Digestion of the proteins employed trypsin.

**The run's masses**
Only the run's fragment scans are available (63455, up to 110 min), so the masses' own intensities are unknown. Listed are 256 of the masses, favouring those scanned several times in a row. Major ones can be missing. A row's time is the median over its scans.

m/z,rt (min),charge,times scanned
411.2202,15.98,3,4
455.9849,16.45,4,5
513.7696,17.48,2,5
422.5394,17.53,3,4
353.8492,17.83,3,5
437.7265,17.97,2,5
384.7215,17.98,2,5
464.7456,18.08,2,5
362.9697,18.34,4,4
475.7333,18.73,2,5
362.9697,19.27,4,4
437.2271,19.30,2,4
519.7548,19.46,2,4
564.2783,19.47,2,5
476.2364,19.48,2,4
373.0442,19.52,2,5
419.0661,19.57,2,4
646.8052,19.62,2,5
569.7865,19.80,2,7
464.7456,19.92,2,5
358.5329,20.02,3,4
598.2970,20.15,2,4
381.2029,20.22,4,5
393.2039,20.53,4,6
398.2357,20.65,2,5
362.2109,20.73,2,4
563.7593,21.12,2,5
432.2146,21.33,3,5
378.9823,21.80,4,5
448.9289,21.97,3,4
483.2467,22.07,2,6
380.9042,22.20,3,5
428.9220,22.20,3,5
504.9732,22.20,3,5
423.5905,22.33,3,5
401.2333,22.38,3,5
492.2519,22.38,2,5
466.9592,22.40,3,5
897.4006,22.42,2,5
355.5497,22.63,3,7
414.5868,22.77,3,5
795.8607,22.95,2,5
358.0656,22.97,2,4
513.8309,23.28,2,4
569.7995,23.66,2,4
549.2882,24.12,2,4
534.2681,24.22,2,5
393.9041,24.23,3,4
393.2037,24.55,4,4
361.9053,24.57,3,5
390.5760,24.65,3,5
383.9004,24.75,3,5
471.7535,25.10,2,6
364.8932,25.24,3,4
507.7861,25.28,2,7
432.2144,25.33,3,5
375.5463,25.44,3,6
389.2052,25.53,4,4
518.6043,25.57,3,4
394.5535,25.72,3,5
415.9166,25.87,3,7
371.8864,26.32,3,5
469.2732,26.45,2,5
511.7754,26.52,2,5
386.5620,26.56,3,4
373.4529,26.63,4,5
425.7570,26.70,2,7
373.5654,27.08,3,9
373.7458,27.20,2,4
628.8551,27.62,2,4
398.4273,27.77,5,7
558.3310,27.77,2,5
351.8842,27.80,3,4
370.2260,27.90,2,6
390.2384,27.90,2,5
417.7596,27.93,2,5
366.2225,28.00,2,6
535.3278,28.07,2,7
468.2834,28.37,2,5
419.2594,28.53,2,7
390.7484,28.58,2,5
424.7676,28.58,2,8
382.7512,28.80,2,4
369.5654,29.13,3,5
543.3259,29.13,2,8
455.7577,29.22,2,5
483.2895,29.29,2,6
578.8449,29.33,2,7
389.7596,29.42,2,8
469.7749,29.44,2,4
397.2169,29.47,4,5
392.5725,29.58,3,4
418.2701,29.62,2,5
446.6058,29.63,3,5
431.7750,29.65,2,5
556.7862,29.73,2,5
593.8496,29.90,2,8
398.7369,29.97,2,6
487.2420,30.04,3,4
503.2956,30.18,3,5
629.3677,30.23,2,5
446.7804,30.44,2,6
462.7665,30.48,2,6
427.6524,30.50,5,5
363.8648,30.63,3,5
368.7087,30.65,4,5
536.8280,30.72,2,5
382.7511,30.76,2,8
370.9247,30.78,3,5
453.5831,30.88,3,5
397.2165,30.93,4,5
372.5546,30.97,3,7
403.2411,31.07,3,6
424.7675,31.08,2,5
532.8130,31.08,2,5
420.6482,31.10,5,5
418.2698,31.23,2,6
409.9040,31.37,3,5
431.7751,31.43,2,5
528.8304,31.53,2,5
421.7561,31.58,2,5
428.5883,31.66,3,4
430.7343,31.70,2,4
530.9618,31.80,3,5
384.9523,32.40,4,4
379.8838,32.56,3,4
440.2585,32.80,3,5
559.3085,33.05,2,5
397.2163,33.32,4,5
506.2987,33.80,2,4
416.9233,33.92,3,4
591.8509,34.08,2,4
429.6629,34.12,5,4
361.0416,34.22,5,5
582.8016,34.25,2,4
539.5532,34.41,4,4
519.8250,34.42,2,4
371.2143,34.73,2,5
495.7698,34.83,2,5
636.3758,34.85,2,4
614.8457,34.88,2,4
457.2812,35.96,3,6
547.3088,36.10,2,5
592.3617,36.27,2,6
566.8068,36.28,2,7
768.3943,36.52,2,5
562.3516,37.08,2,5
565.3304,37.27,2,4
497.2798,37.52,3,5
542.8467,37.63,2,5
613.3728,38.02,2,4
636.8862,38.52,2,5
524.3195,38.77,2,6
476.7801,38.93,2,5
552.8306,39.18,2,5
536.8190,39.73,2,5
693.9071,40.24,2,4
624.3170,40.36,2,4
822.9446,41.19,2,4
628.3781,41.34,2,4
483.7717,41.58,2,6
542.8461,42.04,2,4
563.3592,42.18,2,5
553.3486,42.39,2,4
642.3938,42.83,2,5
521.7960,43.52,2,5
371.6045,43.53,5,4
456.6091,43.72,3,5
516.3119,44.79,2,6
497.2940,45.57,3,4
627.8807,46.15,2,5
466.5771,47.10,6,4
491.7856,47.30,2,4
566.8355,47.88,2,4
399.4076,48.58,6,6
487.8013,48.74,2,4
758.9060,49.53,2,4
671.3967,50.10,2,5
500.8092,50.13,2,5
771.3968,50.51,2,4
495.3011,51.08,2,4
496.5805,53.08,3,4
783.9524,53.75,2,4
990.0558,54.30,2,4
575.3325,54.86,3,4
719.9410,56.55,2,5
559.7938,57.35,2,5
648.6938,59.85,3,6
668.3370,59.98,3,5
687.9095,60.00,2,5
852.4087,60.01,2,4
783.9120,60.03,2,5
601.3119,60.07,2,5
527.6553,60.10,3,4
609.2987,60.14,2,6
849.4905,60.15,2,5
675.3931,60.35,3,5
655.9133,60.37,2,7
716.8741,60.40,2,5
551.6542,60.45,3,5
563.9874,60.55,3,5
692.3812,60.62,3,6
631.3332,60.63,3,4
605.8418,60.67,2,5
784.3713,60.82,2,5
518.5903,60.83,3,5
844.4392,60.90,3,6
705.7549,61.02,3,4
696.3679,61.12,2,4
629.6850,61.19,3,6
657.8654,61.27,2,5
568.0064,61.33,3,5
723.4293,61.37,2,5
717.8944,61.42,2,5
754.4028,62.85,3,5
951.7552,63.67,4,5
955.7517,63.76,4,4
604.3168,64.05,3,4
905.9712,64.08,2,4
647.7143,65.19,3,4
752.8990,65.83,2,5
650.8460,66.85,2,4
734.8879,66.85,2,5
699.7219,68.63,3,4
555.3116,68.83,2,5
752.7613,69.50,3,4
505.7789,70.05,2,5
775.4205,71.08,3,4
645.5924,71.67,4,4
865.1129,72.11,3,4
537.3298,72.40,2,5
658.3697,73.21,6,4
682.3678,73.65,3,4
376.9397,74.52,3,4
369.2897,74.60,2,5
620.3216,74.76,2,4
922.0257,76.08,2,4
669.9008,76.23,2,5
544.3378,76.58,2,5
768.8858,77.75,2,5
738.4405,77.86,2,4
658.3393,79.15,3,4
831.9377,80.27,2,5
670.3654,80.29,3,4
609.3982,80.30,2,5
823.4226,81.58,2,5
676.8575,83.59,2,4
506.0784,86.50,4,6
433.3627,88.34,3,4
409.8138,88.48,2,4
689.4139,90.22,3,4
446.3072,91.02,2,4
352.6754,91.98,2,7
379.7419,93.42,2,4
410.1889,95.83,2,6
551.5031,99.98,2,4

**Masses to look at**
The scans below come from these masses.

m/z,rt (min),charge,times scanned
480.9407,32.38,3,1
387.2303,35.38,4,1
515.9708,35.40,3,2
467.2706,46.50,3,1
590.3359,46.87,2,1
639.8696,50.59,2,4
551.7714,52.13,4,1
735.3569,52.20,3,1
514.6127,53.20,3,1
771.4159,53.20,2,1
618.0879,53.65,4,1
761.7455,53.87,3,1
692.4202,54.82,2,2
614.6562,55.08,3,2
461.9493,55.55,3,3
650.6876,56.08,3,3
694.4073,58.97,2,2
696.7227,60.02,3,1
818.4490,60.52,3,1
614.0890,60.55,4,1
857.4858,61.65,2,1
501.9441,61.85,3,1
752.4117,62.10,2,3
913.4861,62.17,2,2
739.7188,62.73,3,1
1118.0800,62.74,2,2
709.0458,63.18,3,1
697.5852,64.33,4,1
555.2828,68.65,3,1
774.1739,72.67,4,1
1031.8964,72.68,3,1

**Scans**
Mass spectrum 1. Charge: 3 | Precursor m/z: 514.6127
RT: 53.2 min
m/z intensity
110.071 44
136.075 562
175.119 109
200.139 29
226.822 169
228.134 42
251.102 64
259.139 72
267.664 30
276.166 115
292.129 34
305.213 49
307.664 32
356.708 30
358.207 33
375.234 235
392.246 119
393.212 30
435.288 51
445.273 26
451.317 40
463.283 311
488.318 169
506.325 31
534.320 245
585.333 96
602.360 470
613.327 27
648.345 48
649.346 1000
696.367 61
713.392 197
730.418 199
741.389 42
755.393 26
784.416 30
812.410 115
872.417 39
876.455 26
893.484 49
Fragment ions: 136.08 Imm-Y; 175.12 y1; 200.14 int(NL-CO); 228.13 int(NL); 259.14 y2-NH3; 276.17 y2; 292.13 int(YQ); 305.21 intact tag; 356.71 y6-H2O^2; 358.21 y3-NH3; 375.23 y3; 392.25 b1; 435.29 a2; 445.27 b2-H2O; 463.28 b2; 488.32 y4; 506.33 a3; 534.32 b3; 585.33 y5-NH3; 602.36 y5; 649.35 b4; 713.39 y6-NH3; 730.42 y6; 784.42 a5; 812.41 b5; 876.46 y7-NH3; 893.48 y7
Match: (tmtpro)-SAADYQNLVTR - very high

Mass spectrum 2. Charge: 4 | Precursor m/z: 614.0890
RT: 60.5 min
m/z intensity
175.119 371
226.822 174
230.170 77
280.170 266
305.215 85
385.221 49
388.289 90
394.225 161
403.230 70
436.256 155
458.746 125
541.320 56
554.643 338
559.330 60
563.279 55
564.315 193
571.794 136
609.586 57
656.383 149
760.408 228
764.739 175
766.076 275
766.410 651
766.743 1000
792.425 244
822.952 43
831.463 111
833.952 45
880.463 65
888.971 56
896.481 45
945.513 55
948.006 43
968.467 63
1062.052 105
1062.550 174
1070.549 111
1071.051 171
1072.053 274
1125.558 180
Fragment ions: 175.12 y1; 280.17 y4^2; 305.22 intact tag; 385.22 y3-H2O; 394.23 y6^2; 403.23 y3; 436.26 b1; 458.75 y7^2; 541.32 y4-H2O; 554.64 y11^3; 559.33 y4; 563.28 y9-NH3^2; 564.32 b2; 571.79 y9^2; 609.59 parent-H2O^4; 656.38 b6^2; 760.41 b14^3; 792.43 b4; 822.95 y11-NH3^2; 831.46 y11^2; 833.95 b9^2; 880.46 y12-NH3^2; 888.97 y12^2; 945.51 y13^2; 948.01 b11^2; 1125.56 y9-NH3
Match: (tmtpro)-MQIDSK(tmtpro)PEELDRLDR - very high

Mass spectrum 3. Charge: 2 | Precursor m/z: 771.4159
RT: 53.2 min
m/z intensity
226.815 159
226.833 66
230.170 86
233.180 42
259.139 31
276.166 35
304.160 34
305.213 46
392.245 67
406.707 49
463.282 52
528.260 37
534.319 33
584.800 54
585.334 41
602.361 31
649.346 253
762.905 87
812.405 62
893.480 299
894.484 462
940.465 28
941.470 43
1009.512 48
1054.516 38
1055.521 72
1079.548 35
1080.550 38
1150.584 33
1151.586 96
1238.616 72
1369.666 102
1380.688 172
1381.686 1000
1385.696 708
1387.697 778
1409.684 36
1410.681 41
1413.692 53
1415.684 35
Same neutral mass as scan 1, in a different charge state and at about the same time. The peaks in common include scan 1's b1, b2, b3, b4, b5, y2, y5 and y7.
Fragment ions: 259.14 y2-NH3; 276.17 y2; 305.21 intact tag; 392.25 b1; 463.28 b2; 534.32 b3; 585.33 y5-NH3; 602.36 y5; 649.35 b4; 762.91 parent-NH3^2; 812.41 b5; 893.48 y7; 940.47 b6; 1054.52 b7; 1079.55 y9; 1080.55 y9 iso1; 1150.58 y10
Match: (tmtpro)-SAADYQNLVTR - very high

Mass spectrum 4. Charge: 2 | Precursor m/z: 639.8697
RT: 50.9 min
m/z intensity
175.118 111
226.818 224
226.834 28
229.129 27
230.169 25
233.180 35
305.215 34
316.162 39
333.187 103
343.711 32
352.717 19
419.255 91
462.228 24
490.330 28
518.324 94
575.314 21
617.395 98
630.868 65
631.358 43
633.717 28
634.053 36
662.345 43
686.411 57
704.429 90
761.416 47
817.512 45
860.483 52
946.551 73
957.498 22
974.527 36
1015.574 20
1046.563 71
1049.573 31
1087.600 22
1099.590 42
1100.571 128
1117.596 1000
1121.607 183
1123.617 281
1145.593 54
Fragment ions: 175.12 y1; 229.13 y2-NH3; 305.22 intact tag; 316.16 y3-NH3; 333.19 y3; 419.26 b1; 462.23 y4; 490.33 a2; 518.32 b2; 575.31 y5; 617.40 b3; 630.87 parent-H2O^2; 631.36 parent-NH3^2; 662.35 y6; 686.41 b4-H2O; 704.43 b4; 761.42 y7; 817.51 b5; 860.48 y8; 946.55 b6; 1015.57 b7-H2O; 1087.60 b8-NH3
Match: (tmtpro)-NVVSLESAR - very high

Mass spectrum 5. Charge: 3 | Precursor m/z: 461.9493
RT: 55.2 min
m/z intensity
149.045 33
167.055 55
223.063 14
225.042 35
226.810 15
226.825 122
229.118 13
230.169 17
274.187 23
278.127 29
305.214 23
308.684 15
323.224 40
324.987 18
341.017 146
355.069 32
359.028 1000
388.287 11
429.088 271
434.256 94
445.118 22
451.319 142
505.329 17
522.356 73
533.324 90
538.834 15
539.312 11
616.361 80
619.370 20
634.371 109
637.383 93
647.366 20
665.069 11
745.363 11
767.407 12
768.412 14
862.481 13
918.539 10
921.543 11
Fragment ions: 305.21 intact tag; 434.26 b1; 451.32 y1; 505.33 a2; 522.36 y2; 533.32 b2; 616.36 b3-H2O; 619.37 y3-H2O; 634.37 b3; 637.38 y3; 862.48 b5
Match: (tmtpro)-EVTLDAK(tmtpro) - very high

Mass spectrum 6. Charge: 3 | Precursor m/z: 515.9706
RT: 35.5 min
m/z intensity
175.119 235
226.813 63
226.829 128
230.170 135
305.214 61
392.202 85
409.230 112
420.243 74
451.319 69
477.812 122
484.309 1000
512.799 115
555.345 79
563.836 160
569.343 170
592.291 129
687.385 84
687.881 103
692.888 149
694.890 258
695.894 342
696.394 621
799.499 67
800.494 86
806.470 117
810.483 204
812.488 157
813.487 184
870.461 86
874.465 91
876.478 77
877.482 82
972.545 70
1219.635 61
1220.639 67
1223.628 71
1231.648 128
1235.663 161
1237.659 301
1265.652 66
Fragment ions: 175.12 y1; 305.21 intact tag; 392.20 y3-NH3; 409.23 y3; 420.24 b1; 477.81 y5^2; 512.80 b4^2; 563.84 y7^2; 569.34 b5^2; 592.29 b3
Match: (tmtpro)-DGDK(tmtpro)LPHR - very high

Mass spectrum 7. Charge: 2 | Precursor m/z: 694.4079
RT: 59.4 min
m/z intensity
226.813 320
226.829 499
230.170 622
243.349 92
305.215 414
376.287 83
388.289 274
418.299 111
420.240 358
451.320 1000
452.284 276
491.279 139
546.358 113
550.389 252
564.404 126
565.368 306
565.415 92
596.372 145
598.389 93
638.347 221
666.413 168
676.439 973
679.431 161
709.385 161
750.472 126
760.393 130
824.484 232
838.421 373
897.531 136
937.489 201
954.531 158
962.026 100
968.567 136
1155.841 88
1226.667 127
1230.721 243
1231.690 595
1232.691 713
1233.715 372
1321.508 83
Fragment ions: 305.22 intact tag; 420.24 b1; 451.32 y1; 491.28 b2; 550.39 y2; 638.35 b3; 679.43 y3; 709.39 b4; 750.47 y4; 838.42 b5; 897.53 y5; 937.49 b6; 968.57 y6
Match: (tmtpro)-DAFAEVK(tmtpro) - very high

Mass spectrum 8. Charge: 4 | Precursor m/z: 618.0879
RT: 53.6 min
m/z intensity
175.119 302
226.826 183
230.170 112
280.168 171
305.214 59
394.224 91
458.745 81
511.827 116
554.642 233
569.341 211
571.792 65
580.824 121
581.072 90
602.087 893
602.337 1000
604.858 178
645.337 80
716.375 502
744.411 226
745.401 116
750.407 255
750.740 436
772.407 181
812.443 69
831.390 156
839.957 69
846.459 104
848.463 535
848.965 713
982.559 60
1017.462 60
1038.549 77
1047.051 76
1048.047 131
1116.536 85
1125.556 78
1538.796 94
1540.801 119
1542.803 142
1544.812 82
Compared with scan 2, the neutral mass is about 16.00 Da heavier. The peaks in common include scan 2's y1, y4^2, y6^2, y7^2, y9^2 and y11^3.
Fragment ions: 175.12 y1; 280.17 y4^2; 305.21 intact tag; 394.22 y6^2; 458.75 y7^2; 554.64 y11^3; 571.79 y9^2; 602.09 parent-CH4SO^4; 602.34 parent-CH4SO^4 iso1; 1125.56 y9-NH3
Match: (tmtpro)-M(ox)QIDSK(tmtpro)PEELDRLDR - high
Apparently also in the isolation window: (tmtpro)-K(tmtpro)VADDAPLMER/3 at m/z 618.35, with 645.34 y5; 716.38 y6; 1017.46 y9; 1116.54 y10

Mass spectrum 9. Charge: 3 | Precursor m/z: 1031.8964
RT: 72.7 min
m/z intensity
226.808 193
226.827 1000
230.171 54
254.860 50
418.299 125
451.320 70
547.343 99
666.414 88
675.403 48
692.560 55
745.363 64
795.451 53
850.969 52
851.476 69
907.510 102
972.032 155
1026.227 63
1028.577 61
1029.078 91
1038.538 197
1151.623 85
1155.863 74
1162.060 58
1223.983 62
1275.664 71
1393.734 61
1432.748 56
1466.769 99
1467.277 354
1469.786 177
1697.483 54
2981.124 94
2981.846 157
Fragment ions: 418.30 b1; 451.32 y1; 547.34 b2; 666.41 y3; 795.45 y4; 850.97 b9^2; 851.48 b9^2 iso1; 907.51 b10^2; 972.03 b11^2; 1026.23 parent-NH3^3; 1028.58 b12^2; 1029.08 b12^2 iso1; 1038.54 y7; 1151.62 y8; 1393.73 y10
Match: (tmtpro)-LEFQTSEEK(tmtpro)LEIGGEETNK(tmtpro) - very high

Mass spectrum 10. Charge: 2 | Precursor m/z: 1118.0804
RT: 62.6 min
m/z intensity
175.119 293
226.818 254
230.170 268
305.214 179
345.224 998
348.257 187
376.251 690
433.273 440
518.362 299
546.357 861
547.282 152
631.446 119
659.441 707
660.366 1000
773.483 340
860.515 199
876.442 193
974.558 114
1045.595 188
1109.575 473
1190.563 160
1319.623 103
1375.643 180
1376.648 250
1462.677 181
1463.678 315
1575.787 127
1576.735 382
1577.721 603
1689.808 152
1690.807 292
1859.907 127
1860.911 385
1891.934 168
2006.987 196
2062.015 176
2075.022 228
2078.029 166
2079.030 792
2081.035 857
Fragment ions: 175.12 y1; 305.21 intact tag; 345.22 y3; 348.26 a1; 376.25 b1; 433.27 b2; 518.36 a3; 546.36 b3; 547.28 y5; 631.45 a4; 659.44 b4; 660.37 y6; 773.48 b5; 860.52 b6; 876.44 y8; 974.56 b8; 1045.60 b9; 1109.58 parent-NH3^2; 1190.56 y12; 1375.64 y15; 1376.65 y15 iso1; 1462.68 y16; 1463.68 y16 iso1; 1575.79 b15; 1689.81 y18; 1690.81 y18 iso1; 1859.91 y20
Match: (tmtpro)-AGLINSGGAAGGETDLSDAVR - very high

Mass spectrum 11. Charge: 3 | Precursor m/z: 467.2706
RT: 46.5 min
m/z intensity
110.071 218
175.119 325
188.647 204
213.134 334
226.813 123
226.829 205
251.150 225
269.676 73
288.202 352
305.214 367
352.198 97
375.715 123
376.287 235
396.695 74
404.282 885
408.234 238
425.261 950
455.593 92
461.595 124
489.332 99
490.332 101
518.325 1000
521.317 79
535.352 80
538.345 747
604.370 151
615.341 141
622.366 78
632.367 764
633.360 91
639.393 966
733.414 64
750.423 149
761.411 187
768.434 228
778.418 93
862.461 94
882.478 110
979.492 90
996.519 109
Fragment ions: 110.07 Imm-H; 175.12 y1; 213.13 y3^2; 251.15 int(LH); 269.68 y4^2; 288.20 y2; 305.21 intact tag; 352.20 int(TLH); 375.72 y6-H2O^2; 376.29 a1; 404.28 b1; 408.23 y3-NH3; 425.26 y3; 461.60 parent-NH3^3; 490.33 a2; 518.33 b2; 521.32 y4-NH3; 538.35 y4; 604.37 a3; 615.34 b3-NH3; 622.37 y5-NH3; 632.37 b3; 639.39 y5; 733.41 a4; 750.42 y6-H2O; 761.41 b4; 768.43 y6; 862.46 b5; 882.48 y7; 979.49 y8-NH3; 996.52 y8
Match: (tmtpro)-VNNETLHLR - very high

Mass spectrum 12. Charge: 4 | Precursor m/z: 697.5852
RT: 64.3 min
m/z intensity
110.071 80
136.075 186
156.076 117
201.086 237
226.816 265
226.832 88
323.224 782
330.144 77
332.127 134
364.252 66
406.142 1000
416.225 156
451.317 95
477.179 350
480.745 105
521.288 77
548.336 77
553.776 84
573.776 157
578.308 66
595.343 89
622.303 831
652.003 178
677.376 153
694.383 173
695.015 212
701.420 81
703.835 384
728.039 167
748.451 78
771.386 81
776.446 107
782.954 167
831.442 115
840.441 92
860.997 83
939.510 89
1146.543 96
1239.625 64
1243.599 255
Fragment ions: nothing assigned
Match: no reliable match

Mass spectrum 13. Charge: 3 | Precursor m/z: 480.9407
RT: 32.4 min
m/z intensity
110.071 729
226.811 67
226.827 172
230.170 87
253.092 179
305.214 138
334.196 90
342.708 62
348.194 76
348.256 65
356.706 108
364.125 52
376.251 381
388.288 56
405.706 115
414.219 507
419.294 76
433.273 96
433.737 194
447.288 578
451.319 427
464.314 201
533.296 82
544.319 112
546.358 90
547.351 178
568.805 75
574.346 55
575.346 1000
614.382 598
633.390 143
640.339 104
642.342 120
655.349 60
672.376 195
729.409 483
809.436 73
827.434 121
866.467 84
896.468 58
Fragment ions: 110.07 Imm-H; 253.09 int(HD); 305.21 intact tag; 348.19 b4-NH3^2; 348.26 a1; 356.71 b4^2; 376.25 b1; 405.71 b5-NH3^2; 414.22 b5^2; 419.29 a2; 433.74 y4^2; 447.29 b2; 451.32 y1; 547.35 a3; 575.35 b3; 614.38 y2; 729.41 y3; 827.43 b5; 866.47 y4
Match: (tmtpro)-AAQHDYK(tmtpro) - very high

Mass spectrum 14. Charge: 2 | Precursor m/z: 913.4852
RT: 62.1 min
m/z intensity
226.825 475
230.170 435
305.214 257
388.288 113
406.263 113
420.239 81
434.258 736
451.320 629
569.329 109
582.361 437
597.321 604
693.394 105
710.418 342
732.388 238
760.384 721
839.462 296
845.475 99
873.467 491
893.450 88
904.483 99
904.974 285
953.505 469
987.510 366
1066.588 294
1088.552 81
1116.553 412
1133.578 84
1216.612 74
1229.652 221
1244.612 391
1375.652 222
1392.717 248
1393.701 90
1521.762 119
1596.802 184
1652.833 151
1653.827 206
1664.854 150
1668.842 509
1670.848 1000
Fragment ions: 305.21 intact tag; 406.26 a1; 420.24 y4^2; 434.26 b1; 451.32 y1; 569.33 a2; 582.36 y2; 597.32 b2; 693.39 y3-NH3; 710.42 y3; 732.39 a3; 760.38 b3; 839.46 y4; 845.48 a4; 873.47 b4; 904.48 parent-H2O^2; 904.97 parent-NH3^2; 953.51 y5; 987.51 b5; 1066.59 y6; 1088.55 a6; 1116.55 b6; 1216.61 a7; 1229.65 y7; 1244.61 b7; 1375.65 b8; 1392.72 y8
Match: (tmtpro)-EYYLNEQMK(tmtpro) - very high

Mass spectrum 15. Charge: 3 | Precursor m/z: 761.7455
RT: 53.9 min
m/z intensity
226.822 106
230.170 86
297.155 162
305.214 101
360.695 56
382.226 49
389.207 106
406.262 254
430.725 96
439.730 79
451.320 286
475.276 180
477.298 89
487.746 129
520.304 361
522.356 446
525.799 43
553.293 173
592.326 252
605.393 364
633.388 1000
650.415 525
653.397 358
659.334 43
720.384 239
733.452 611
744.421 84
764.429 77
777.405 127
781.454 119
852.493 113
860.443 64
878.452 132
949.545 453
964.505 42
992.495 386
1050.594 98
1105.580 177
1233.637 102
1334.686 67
Fragment ions: 297.16 int(PAQ); 305.21 intact tag; 406.26 b1; 451.32 y1; 475.28 y6^2; 477.30 b2; 522.36 y2; 525.80 y7^2; 592.33 b3; 653.40 y3; 720.38 b4; 764.43 y4-NH3; 777.41 b5; 781.45 y4; 852.49 y5; 860.44 b6-H2O; 878.45 b6; 949.55 y6; 964.51 a7; 992.50 b7; 1050.59 y7; 1105.58 b8; 1233.64 b9; 1334.69 b10
Match: (tmtpro)-TADQGTNIQTPAQMAK(tmtpro) - very high

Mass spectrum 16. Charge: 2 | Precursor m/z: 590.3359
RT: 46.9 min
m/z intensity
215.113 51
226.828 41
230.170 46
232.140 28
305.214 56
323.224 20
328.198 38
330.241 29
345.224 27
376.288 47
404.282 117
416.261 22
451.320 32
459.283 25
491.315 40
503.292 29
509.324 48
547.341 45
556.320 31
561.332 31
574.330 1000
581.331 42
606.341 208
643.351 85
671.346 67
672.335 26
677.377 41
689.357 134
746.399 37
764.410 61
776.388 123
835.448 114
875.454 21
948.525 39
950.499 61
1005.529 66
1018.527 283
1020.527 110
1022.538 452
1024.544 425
Fragment ions: 215.11 y2-NH3; 232.14 y2; 305.21 intact tag; 328.20 y3-NH3; 345.22 y3; 376.29 a1; 404.28 b1; 416.26 y4; 491.32 b2; 503.29 y5; 556.32 y6-H2O; 574.33 y6; 581.33 parent-H2O^2; 606.34 b3; 671.35 y7-H2O; 672.34 y7-NH3; 677.38 b4; 689.36 y7; 746.40 b5-H2O; 764.41 b5; 776.39 y8; 835.45 b6; 948.53 b7
Match: (tmtpro)-VSN(deam)ASALGR - very high

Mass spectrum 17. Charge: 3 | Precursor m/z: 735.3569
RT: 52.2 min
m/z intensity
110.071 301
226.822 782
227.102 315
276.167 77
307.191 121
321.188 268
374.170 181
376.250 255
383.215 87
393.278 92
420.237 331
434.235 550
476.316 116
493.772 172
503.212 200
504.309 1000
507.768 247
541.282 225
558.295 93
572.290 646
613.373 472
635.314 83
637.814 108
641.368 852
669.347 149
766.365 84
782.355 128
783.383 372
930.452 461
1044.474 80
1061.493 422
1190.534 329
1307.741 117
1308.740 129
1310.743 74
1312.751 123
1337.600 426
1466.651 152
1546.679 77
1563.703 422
Fragment ions: 110.07 Imm-H; 227.10 int(PE); 321.19 b3^2; 374.17 int(PEF); 376.25 b1; 383.22 y3; 434.24 b5^2; 476.32 a2; 503.21 int(PEFE); 504.31 b2; 507.77 b6^2; 541.28 y5; 572.29 b7^2; 613.37 a3; 637.81 b8^2; 641.37 b3; 669.35 y6; 766.37 y7-NH3; 782.36 y13^2; 783.38 y7; 930.45 y8; 1044.47 y9-NH3; 1061.49 y9; 1190.53 y10; 1337.60 y11; 1466.65 y12; 1546.68 y13-NH3; 1563.70 y13
Match: (tmtpro)-AQHPEFEMFNQGTHAR - very high

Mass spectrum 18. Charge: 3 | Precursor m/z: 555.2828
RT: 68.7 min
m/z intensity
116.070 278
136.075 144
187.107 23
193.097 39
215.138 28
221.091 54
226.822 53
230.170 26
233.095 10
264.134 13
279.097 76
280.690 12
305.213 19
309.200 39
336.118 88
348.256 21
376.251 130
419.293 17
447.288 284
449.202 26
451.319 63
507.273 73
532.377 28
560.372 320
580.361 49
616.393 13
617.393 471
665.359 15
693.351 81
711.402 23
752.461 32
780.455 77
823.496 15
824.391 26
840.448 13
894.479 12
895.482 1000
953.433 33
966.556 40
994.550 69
Fragment ions: 305.21 intact tag; 451.32 y1; 507.27 b2; 580.36 y2; 665.36 a3; 693.35 b3; 711.40 y3; 824.39 b4; 840.45 y4; 953.43 b5
Match: (tmtpro)-SDWMEMEK(tmtpro) - high
Apparently also in the isolation window: (tmtpro)-AALGYDVP/2 at m/z 555.31, with 116.07 y1; 215.14 y2; 447.29 b2; 560.37 b3; 617.39 b4; 780.46 b5; 895.48 b6; 994.55 b7

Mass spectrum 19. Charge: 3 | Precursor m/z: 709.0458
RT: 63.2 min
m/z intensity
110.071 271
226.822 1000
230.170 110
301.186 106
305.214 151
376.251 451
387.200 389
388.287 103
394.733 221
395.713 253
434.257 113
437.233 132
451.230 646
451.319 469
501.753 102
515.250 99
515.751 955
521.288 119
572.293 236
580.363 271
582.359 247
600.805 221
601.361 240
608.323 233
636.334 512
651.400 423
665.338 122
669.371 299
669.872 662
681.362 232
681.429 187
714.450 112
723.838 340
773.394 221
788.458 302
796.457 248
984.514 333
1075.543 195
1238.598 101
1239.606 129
Fragment ions: 110.07 Imm-H; 305.21 intact tag; 376.25 b1; 394.73 y4^2; 451.32 y1; 580.36 y2; 601.36 b3; 651.40 y3; 714.45 b4; 773.39 b11^2; 788.46 y4; 1075.54 b7; 1238.60 b8; 1239.61 b8 iso1
Match: (tmtpro)-APQIDMDYVHAEK(tmtpro) - very high

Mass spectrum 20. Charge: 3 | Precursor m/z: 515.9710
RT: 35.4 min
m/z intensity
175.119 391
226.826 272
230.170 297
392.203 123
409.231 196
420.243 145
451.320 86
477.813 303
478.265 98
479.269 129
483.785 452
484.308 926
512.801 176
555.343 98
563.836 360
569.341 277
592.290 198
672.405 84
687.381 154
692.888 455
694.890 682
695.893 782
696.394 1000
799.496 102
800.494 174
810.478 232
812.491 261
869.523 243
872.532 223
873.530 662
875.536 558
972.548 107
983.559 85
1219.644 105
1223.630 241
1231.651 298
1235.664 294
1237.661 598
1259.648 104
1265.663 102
The same precursor as scan 6 and at about the same time. Shared peaks include that scan's b1, b3, b4^2, b5^2, y1, y3, y5^2 and y7^2.
Fragment ions: 175.12 y1; 392.20 y3-NH3; 409.23 y3; 420.24 b1; 477.81 y5^2; 512.80 b4^2; 563.84 y7^2; 569.34 b5^2; 592.29 b3
Match: (tmtpro)-DGDK(tmtpro)LPHR - very high

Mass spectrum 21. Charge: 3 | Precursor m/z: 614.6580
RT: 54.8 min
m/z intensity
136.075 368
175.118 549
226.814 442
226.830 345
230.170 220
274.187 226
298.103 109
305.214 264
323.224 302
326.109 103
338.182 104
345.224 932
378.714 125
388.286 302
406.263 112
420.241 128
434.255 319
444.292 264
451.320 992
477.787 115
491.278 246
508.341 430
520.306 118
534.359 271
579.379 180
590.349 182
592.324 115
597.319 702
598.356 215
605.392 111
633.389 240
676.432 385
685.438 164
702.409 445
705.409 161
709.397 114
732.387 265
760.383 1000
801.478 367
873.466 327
Against scan 14, this peptide measures about 16.00 Da heavier. The peaks in common include that scan's b1, b2, b3, b4 and y1. Shifted by that mass: scan 14's y2 to 598.36.
Fragment ions: 136.08 Imm-Y; 305.21 intact tag; 406.26 a1; 434.26 b1; 451.32 y1; 534.36 y2-CH4SO; 597.32 b2; 598.36 y2; 732.39 a3; 760.38 b3; 873.47 b4
Match: (tmtpro)-EYYLNEQM(ox)K(tmtpro) - very high

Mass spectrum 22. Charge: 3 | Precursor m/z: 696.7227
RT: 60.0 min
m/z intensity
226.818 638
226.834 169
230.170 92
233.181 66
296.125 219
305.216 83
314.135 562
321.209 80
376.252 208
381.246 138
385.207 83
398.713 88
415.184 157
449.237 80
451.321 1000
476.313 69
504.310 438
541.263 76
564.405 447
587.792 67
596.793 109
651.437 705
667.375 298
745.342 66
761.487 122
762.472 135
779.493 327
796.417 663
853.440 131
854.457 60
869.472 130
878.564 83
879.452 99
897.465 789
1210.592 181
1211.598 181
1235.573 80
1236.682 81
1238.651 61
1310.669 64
Fragment ions: 296.13 int(PTD-H2O); 305.22 intact tag; 314.14 int(PTD); 376.25 b1; 381.25 y4-H2O^2; 415.18 int(TPTD); 451.32 y1; 476.31 a2; 504.31 b2; 541.26 int(PTDVQ); 564.41 y2; 651.44 y3; 667.38 b3; 761.49 y4-H2O; 762.47 y4-NH3; 779.49 y4; 796.42 b4; 869.47 a5; 878.56 y5; 879.45 b5-H2O; 897.47 b5; 1210.59 b8; 1211.60 b8 iso1
Match: (tmtpro)-AQYETPTDVQSLK(tmtpro) - very high

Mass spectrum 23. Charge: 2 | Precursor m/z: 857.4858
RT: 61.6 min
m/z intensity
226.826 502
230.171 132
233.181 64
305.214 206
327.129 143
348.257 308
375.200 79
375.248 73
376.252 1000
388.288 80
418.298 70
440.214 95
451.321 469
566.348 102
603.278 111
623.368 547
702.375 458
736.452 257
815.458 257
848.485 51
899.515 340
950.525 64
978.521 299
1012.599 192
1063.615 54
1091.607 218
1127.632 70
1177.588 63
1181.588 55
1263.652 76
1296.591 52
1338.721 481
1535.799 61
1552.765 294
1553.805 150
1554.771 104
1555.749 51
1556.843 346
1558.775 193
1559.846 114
Fragment ions: 305.21 intact tag; 327.13 int(PND); 348.26 a1; 376.25 b1; 440.21 int(PNDI); 451.32 y1; 566.35 y2; 603.28 int(PNDIY); 623.37 y3; 702.38 b4; 736.45 y4; 815.46 b5; 848.49 parent-H2O^2; 899.52 y5; 950.53 a6; 978.52 b6; 1012.60 y6; 1063.62 a7; 1091.61 b7; 1127.63 y7; 1263.65 b9; 1338.72 y9
Match: (tmtpro)-APNDIYIGDK(tmtpro) - very high

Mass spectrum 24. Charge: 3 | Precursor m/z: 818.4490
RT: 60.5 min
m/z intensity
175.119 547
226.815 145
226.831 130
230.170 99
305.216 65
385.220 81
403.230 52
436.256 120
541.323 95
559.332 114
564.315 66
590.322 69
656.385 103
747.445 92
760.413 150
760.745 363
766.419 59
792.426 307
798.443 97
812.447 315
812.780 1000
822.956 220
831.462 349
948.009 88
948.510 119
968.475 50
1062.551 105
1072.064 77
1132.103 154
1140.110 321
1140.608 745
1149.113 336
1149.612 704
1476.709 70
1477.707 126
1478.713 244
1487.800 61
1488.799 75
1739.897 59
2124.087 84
The same neutral mass as scan 2, at another charge and at about the same time. Shared peaks include that scan's b2, b4, b6^2, b11^2, y1, y3, y4 and y11^2.
Fragment ions: 175.12 y1; 305.22 intact tag; 385.22 y3-H2O; 403.23 y3; 436.26 b1; 541.32 y4-H2O; 559.33 y4; 564.32 b2; 656.39 b6^2; 792.43 b4; 812.45 parent-H2O^3; 812.78 parent-NH3^3; 822.96 y11-NH3^2; 831.46 y11^2; 948.01 b11^2; 948.51 b11^2 iso1; 1140.11 b14^2; 1140.61 b14^2 iso1
Match: (tmtpro)-MQIDSK(tmtpro)PEELDRLDR - very high

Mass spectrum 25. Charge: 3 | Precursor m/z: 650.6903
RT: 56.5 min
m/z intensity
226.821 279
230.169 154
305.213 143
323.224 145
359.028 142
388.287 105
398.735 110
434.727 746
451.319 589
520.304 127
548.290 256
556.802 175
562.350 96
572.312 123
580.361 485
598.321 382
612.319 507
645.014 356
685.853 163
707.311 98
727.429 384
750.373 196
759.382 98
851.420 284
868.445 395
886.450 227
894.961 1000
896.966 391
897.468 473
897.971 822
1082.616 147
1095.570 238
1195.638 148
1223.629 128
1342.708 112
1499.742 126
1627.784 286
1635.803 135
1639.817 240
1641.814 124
Fragment ions: 305.21 intact tag; 434.73 b4^2; 451.32 y1; 548.29 b6^2; 562.35 y2-H2O; 580.36 y2; 612.32 b7^2; 645.01 parent-NH3^3; 685.85 b8^2; 727.43 y3; 750.37 b9^2; 851.42 b4-NH3; 868.45 b4; 1082.62 y6; 1095.57 b6; 1195.64 a7; 1223.63 b7; 1499.74 b9
Match: (tmtpro)-RYEDLNQFEK(tmtpro) - very high

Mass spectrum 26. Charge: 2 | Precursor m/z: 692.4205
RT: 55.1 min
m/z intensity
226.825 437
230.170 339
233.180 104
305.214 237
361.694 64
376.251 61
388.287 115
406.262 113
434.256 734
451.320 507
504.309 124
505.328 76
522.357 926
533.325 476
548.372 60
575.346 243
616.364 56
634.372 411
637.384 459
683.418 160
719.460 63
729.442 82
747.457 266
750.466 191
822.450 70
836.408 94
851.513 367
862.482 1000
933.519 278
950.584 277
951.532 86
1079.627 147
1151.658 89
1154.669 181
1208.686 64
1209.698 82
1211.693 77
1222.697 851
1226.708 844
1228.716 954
The same neutral mass as scan 5, at another charge and at about the same time. Recurring here: scan 5's b1, b2, b3, b5, y1, y2 and y3.
Fragment ions: 305.21 intact tag; 406.26 a1; 434.26 b1; 451.32 y1; 505.33 a2; 522.36 y2; 533.33 b2; 616.36 b3-H2O; 634.37 b3; 637.38 y3; 683.42 parent-H2O^2; 719.46 a4; 729.44 b4-H2O; 747.46 b4; 750.47 y4; 851.51 y5; 862.48 b5; 933.52 b6; 950.58 y6
Match: (tmtpro)-EVTLDAK(tmtpro) - very high

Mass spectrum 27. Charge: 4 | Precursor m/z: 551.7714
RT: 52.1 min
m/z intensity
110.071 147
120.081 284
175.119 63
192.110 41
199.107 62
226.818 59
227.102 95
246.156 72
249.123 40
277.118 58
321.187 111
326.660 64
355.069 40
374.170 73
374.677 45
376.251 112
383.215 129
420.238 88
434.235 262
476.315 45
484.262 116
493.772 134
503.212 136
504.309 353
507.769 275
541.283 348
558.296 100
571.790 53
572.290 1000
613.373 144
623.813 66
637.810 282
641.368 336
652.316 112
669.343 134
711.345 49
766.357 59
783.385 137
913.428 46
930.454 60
The same neutral mass as scan 17, at another charge and at about the same time. Shared peaks include that scan's b6^2, b7^2, b8^2, y3, y5, y6, y7 and y8.
Fragment ions: 110.07 Imm-H; 120.08 Imm-F; 175.12 y1; 192.11 y3^2; 199.11 int(PE-CO); 227.10 int(PE); 246.16 y2; 249.12 int(EF-CO); 277.12 int(EF); 321.19 b3^2; 326.66 y6-NH3^2; 374.17 int(PEF); 376.25 b1; 383.22 y3; 434.24 b5^2; 476.32 a2; 484.26 y4; 503.21 int(PEFE); 504.31 b2; 507.77 b6^2; 541.28 y5; 572.29 b7^2; 613.37 a3; 637.81 b8^2; 641.37 b3; 652.32 y6-NH3; 669.34 y6; 711.35 b9^2; 766.36 y7-NH3; 783.39 y7; 913.43 y8-NH3; 930.45 y8
Match: (tmtpro)-AQHPEFEMFNQGTHAR - very high

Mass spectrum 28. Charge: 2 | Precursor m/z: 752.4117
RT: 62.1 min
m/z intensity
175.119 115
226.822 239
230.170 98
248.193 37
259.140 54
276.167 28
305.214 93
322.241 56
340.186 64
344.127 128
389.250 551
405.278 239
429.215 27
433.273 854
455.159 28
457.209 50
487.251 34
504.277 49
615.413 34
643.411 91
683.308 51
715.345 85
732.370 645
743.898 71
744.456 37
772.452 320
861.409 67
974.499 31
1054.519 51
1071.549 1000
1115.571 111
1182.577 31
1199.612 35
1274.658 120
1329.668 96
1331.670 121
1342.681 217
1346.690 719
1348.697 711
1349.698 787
Fragment ions: 175.12 y1; 259.14 y2-NH3; 276.17 y2; 305.21 intact tag; 340.19 int(PLE); 344.13 int(PMD); 389.25 y3; 405.28 a1; 433.27 b1; 457.21 int(PMDI); 487.25 y4-NH3; 504.28 y4; 615.41 a3; 643.41 b3; 683.31 int(PLEPMD); 715.35 y6-NH3; 732.37 y6; 743.90 parent-NH3^2; 744.46 a4; 772.45 b4; 861.41 y7; 974.50 y8; 1054.52 y9-NH3; 1071.55 y9; 1115.57 b7
Match: (tmtpro)-QPLEPMDITR - very high

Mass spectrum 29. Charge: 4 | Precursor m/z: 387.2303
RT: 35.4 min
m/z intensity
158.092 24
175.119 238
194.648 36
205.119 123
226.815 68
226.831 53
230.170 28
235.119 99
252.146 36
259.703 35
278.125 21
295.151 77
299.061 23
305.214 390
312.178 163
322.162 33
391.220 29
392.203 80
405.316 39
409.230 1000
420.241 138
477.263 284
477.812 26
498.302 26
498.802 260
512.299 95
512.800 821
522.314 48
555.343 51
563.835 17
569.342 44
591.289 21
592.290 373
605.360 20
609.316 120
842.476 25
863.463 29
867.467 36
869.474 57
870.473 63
Same neutral mass as scan 20, in a different charge state and at about the same time. Recurring here: that scan's b1, b3, b4^2, b5^2, y1, y3, y5^2 and y7^2.
Fragment ions: 158.09 y1-NH3; 175.12 y1; 205.12 y3^2; 235.12 int(PH); 295.15 y2-NH3; 305.21 intact tag; 312.18 y2; 391.22 y3-H2O; 392.20 y3-NH3; 409.23 y3; 420.24 b1; 477.26 b2; 477.81 y5^2; 512.80 b4^2; 522.31 y4; 563.84 y7^2; 569.34 b5^2; 592.29 b3; 605.36 int(GDK(tmtpro))
Match: (tmtpro)-DGDK(tmtpro)LPHR - very high

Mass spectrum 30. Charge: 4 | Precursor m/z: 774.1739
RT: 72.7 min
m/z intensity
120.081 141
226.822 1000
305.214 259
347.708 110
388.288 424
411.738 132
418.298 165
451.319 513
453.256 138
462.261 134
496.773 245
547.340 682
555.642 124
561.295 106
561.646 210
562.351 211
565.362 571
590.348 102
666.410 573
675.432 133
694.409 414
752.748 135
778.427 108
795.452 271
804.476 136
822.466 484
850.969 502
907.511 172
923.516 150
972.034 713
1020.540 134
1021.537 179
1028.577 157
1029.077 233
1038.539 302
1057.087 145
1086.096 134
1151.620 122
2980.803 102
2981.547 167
Same neutral mass as scan 9, at another charge and at about the same time. Recurring here: that scan's b10^2, b11^2, b12^2, y1, y3, y4, y7 and y8.
Fragment ions: 120.08 Imm-F; 305.21 intact tag; 418.30 b1; 451.32 y1; 547.34 b2; 562.35 int(EK(tmtpro)); 565.36 y2; 666.41 y3; 675.43 int(EK(tmtpro)L); 694.41 b3; 778.43 y4-NH3; 795.45 y4; 804.48 int(EEK(tmtpro)L); 822.47 b4; 850.97 b9^2; 907.51 b10^2; 923.52 b5; 972.03 b11^2; 1028.58 b12^2; 1029.08 b12^2 iso1; 1038.54 y7; 1057.09 b13^2; 1086.10 y14^2; 1151.62 y8
Match: (tmtpro)-LEFQTSEEK(tmtpro)LEIGGEETNK(tmtpro) - very high

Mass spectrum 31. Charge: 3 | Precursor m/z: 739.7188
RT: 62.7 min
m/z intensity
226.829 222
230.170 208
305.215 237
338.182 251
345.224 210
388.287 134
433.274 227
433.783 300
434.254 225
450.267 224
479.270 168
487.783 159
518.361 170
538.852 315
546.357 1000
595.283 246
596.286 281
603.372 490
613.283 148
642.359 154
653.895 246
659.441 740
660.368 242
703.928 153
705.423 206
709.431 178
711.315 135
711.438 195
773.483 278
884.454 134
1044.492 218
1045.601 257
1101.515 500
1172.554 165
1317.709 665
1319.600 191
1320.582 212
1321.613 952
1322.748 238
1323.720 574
Fragment ions: 305.22 intact tag; 345.22 y3; 433.27 b2; 518.36 a3; 546.36 b3; 642.36 y6-H2O; 659.44 b4; 660.37 y6; 773.48 b5; 1044.49 y10; 1045.60 b9; 1101.52 y11; 1172.55 y12
Match: (tmtpro)-AGLINSGGAAGGETD(-h2o)LSDAVR - very low; or (tmtpro)-AGLINSGGAAGGET(-h2o)DLSDAVR - very low; or (tmtpro)-AGLINSGGAAGGETDLSD(-h2o)AVR - very low; or (tmtpro)-AGLINSGGAAGGE(-h2o)TDLSDAVR - very low
The peaks do not settle the modification site.

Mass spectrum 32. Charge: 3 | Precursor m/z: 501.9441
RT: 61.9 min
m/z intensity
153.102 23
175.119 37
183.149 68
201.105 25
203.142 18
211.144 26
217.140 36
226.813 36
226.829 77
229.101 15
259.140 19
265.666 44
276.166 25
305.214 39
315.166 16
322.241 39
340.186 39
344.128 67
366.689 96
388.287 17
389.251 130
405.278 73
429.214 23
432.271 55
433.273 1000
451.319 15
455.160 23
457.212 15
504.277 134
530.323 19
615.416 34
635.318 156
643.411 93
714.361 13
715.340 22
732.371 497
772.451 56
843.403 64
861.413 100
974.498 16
Same neutral mass as scan 28, in a different charge state and at about the same time. The peaks in common include scan 28's b4, y1, y2, y3, y4, y6, y7 and y8.
Fragment ions: 175.12 y1; 183.15 int(PL-CO); 201.11 int(PM-CO); 211.14 int(PL); 229.10 int(PM); 259.14 y2-NH3; 276.17 y2; 305.21 intact tag; 340.19 int(PLE); 344.13 int(PMD); 366.69 y6^2; 389.25 y3; 405.28 a1; 433.27 b1; 457.21 int(PMDI); 504.28 y4; 530.32 b2; 615.42 a3; 635.32 y5; 643.41 b3; 714.36 y6-H2O; 715.34 y6-NH3; 732.37 y6; 772.45 b4; 843.40 y7-H2O; 861.41 y7; 974.50 y8
Match: (tmtpro)-QPLEPMDITR - very high

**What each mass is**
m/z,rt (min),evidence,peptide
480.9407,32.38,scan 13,(tmtpro)-AAQHDYK(tmtpro)
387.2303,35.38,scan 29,(tmtpro)-DGDK(tmtpro)LPHR
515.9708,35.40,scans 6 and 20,(tmtpro)-DGDK(tmtpro)LPHR
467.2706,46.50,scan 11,(tmtpro)-VNNETLHLR
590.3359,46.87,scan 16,(tmtpro)-VSN(deam)ASALGR
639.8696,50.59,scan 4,(tmtpro)-NVVSLESAR
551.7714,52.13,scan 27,(tmtpro)-AQHPEFEMFNQGTHAR
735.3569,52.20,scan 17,(tmtpro)-AQHPEFEMFNQGTHAR
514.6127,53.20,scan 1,(tmtpro)-SAADYQNLVTR
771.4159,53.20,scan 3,(tmtpro)-SAADYQNLVTR
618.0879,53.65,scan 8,(tmtpro)-M(ox)QIDSK(tmtpro)PEELDRLDR
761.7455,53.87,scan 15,(tmtpro)-TADQGTNIQTPAQMAK(tmtpro)
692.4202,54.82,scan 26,(tmtpro)-EVTLDAK(tmtpro)
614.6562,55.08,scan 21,(tmtpro)-EYYLNEQM(ox)K(tmtpro)
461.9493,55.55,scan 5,(tmtpro)-EVTLDAK(tmtpro)
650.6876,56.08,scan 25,(tmtpro)-RYEDLNQFEK(tmtpro)
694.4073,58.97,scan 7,(tmtpro)-DAFAEVK(tmtpro)
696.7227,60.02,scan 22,(tmtpro)-AQYETPTDVQSLK(tmtpro)
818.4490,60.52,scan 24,(tmtpro)-MQIDSK(tmtpro)PEELDRLDR
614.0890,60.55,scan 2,(tmtpro)-MQIDSK(tmtpro)PEELDRLDR
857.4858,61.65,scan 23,(tmtpro)-APNDIYIGDK(tmtpro)
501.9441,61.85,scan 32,(tmtpro)-QPLEPMDITR
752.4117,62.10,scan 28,(tmtpro)-QPLEPMDITR
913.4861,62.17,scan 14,(tmtpro)-EYYLNEQMK(tmtpro)
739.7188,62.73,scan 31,(tmtpro)-AGLINSGGAAGGETD(-h2o)LSDAVR (only a guess)
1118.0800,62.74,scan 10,(tmtpro)-AGLINSGGAAGGETDLSDAVR
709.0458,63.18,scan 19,(tmtpro)-APQIDMDYVHAEK(tmtpro)
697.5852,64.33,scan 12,unassigned
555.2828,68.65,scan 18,(tmtpro)-SDWMEMEK(tmtpro)
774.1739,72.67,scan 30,(tmtpro)-LEFQTSEEK(tmtpro)LEIGGEETNK(tmtpro)
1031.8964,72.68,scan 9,(tmtpro)-LEFQTSEEK(tmtpro)LEIGGEETNK(tmtpro)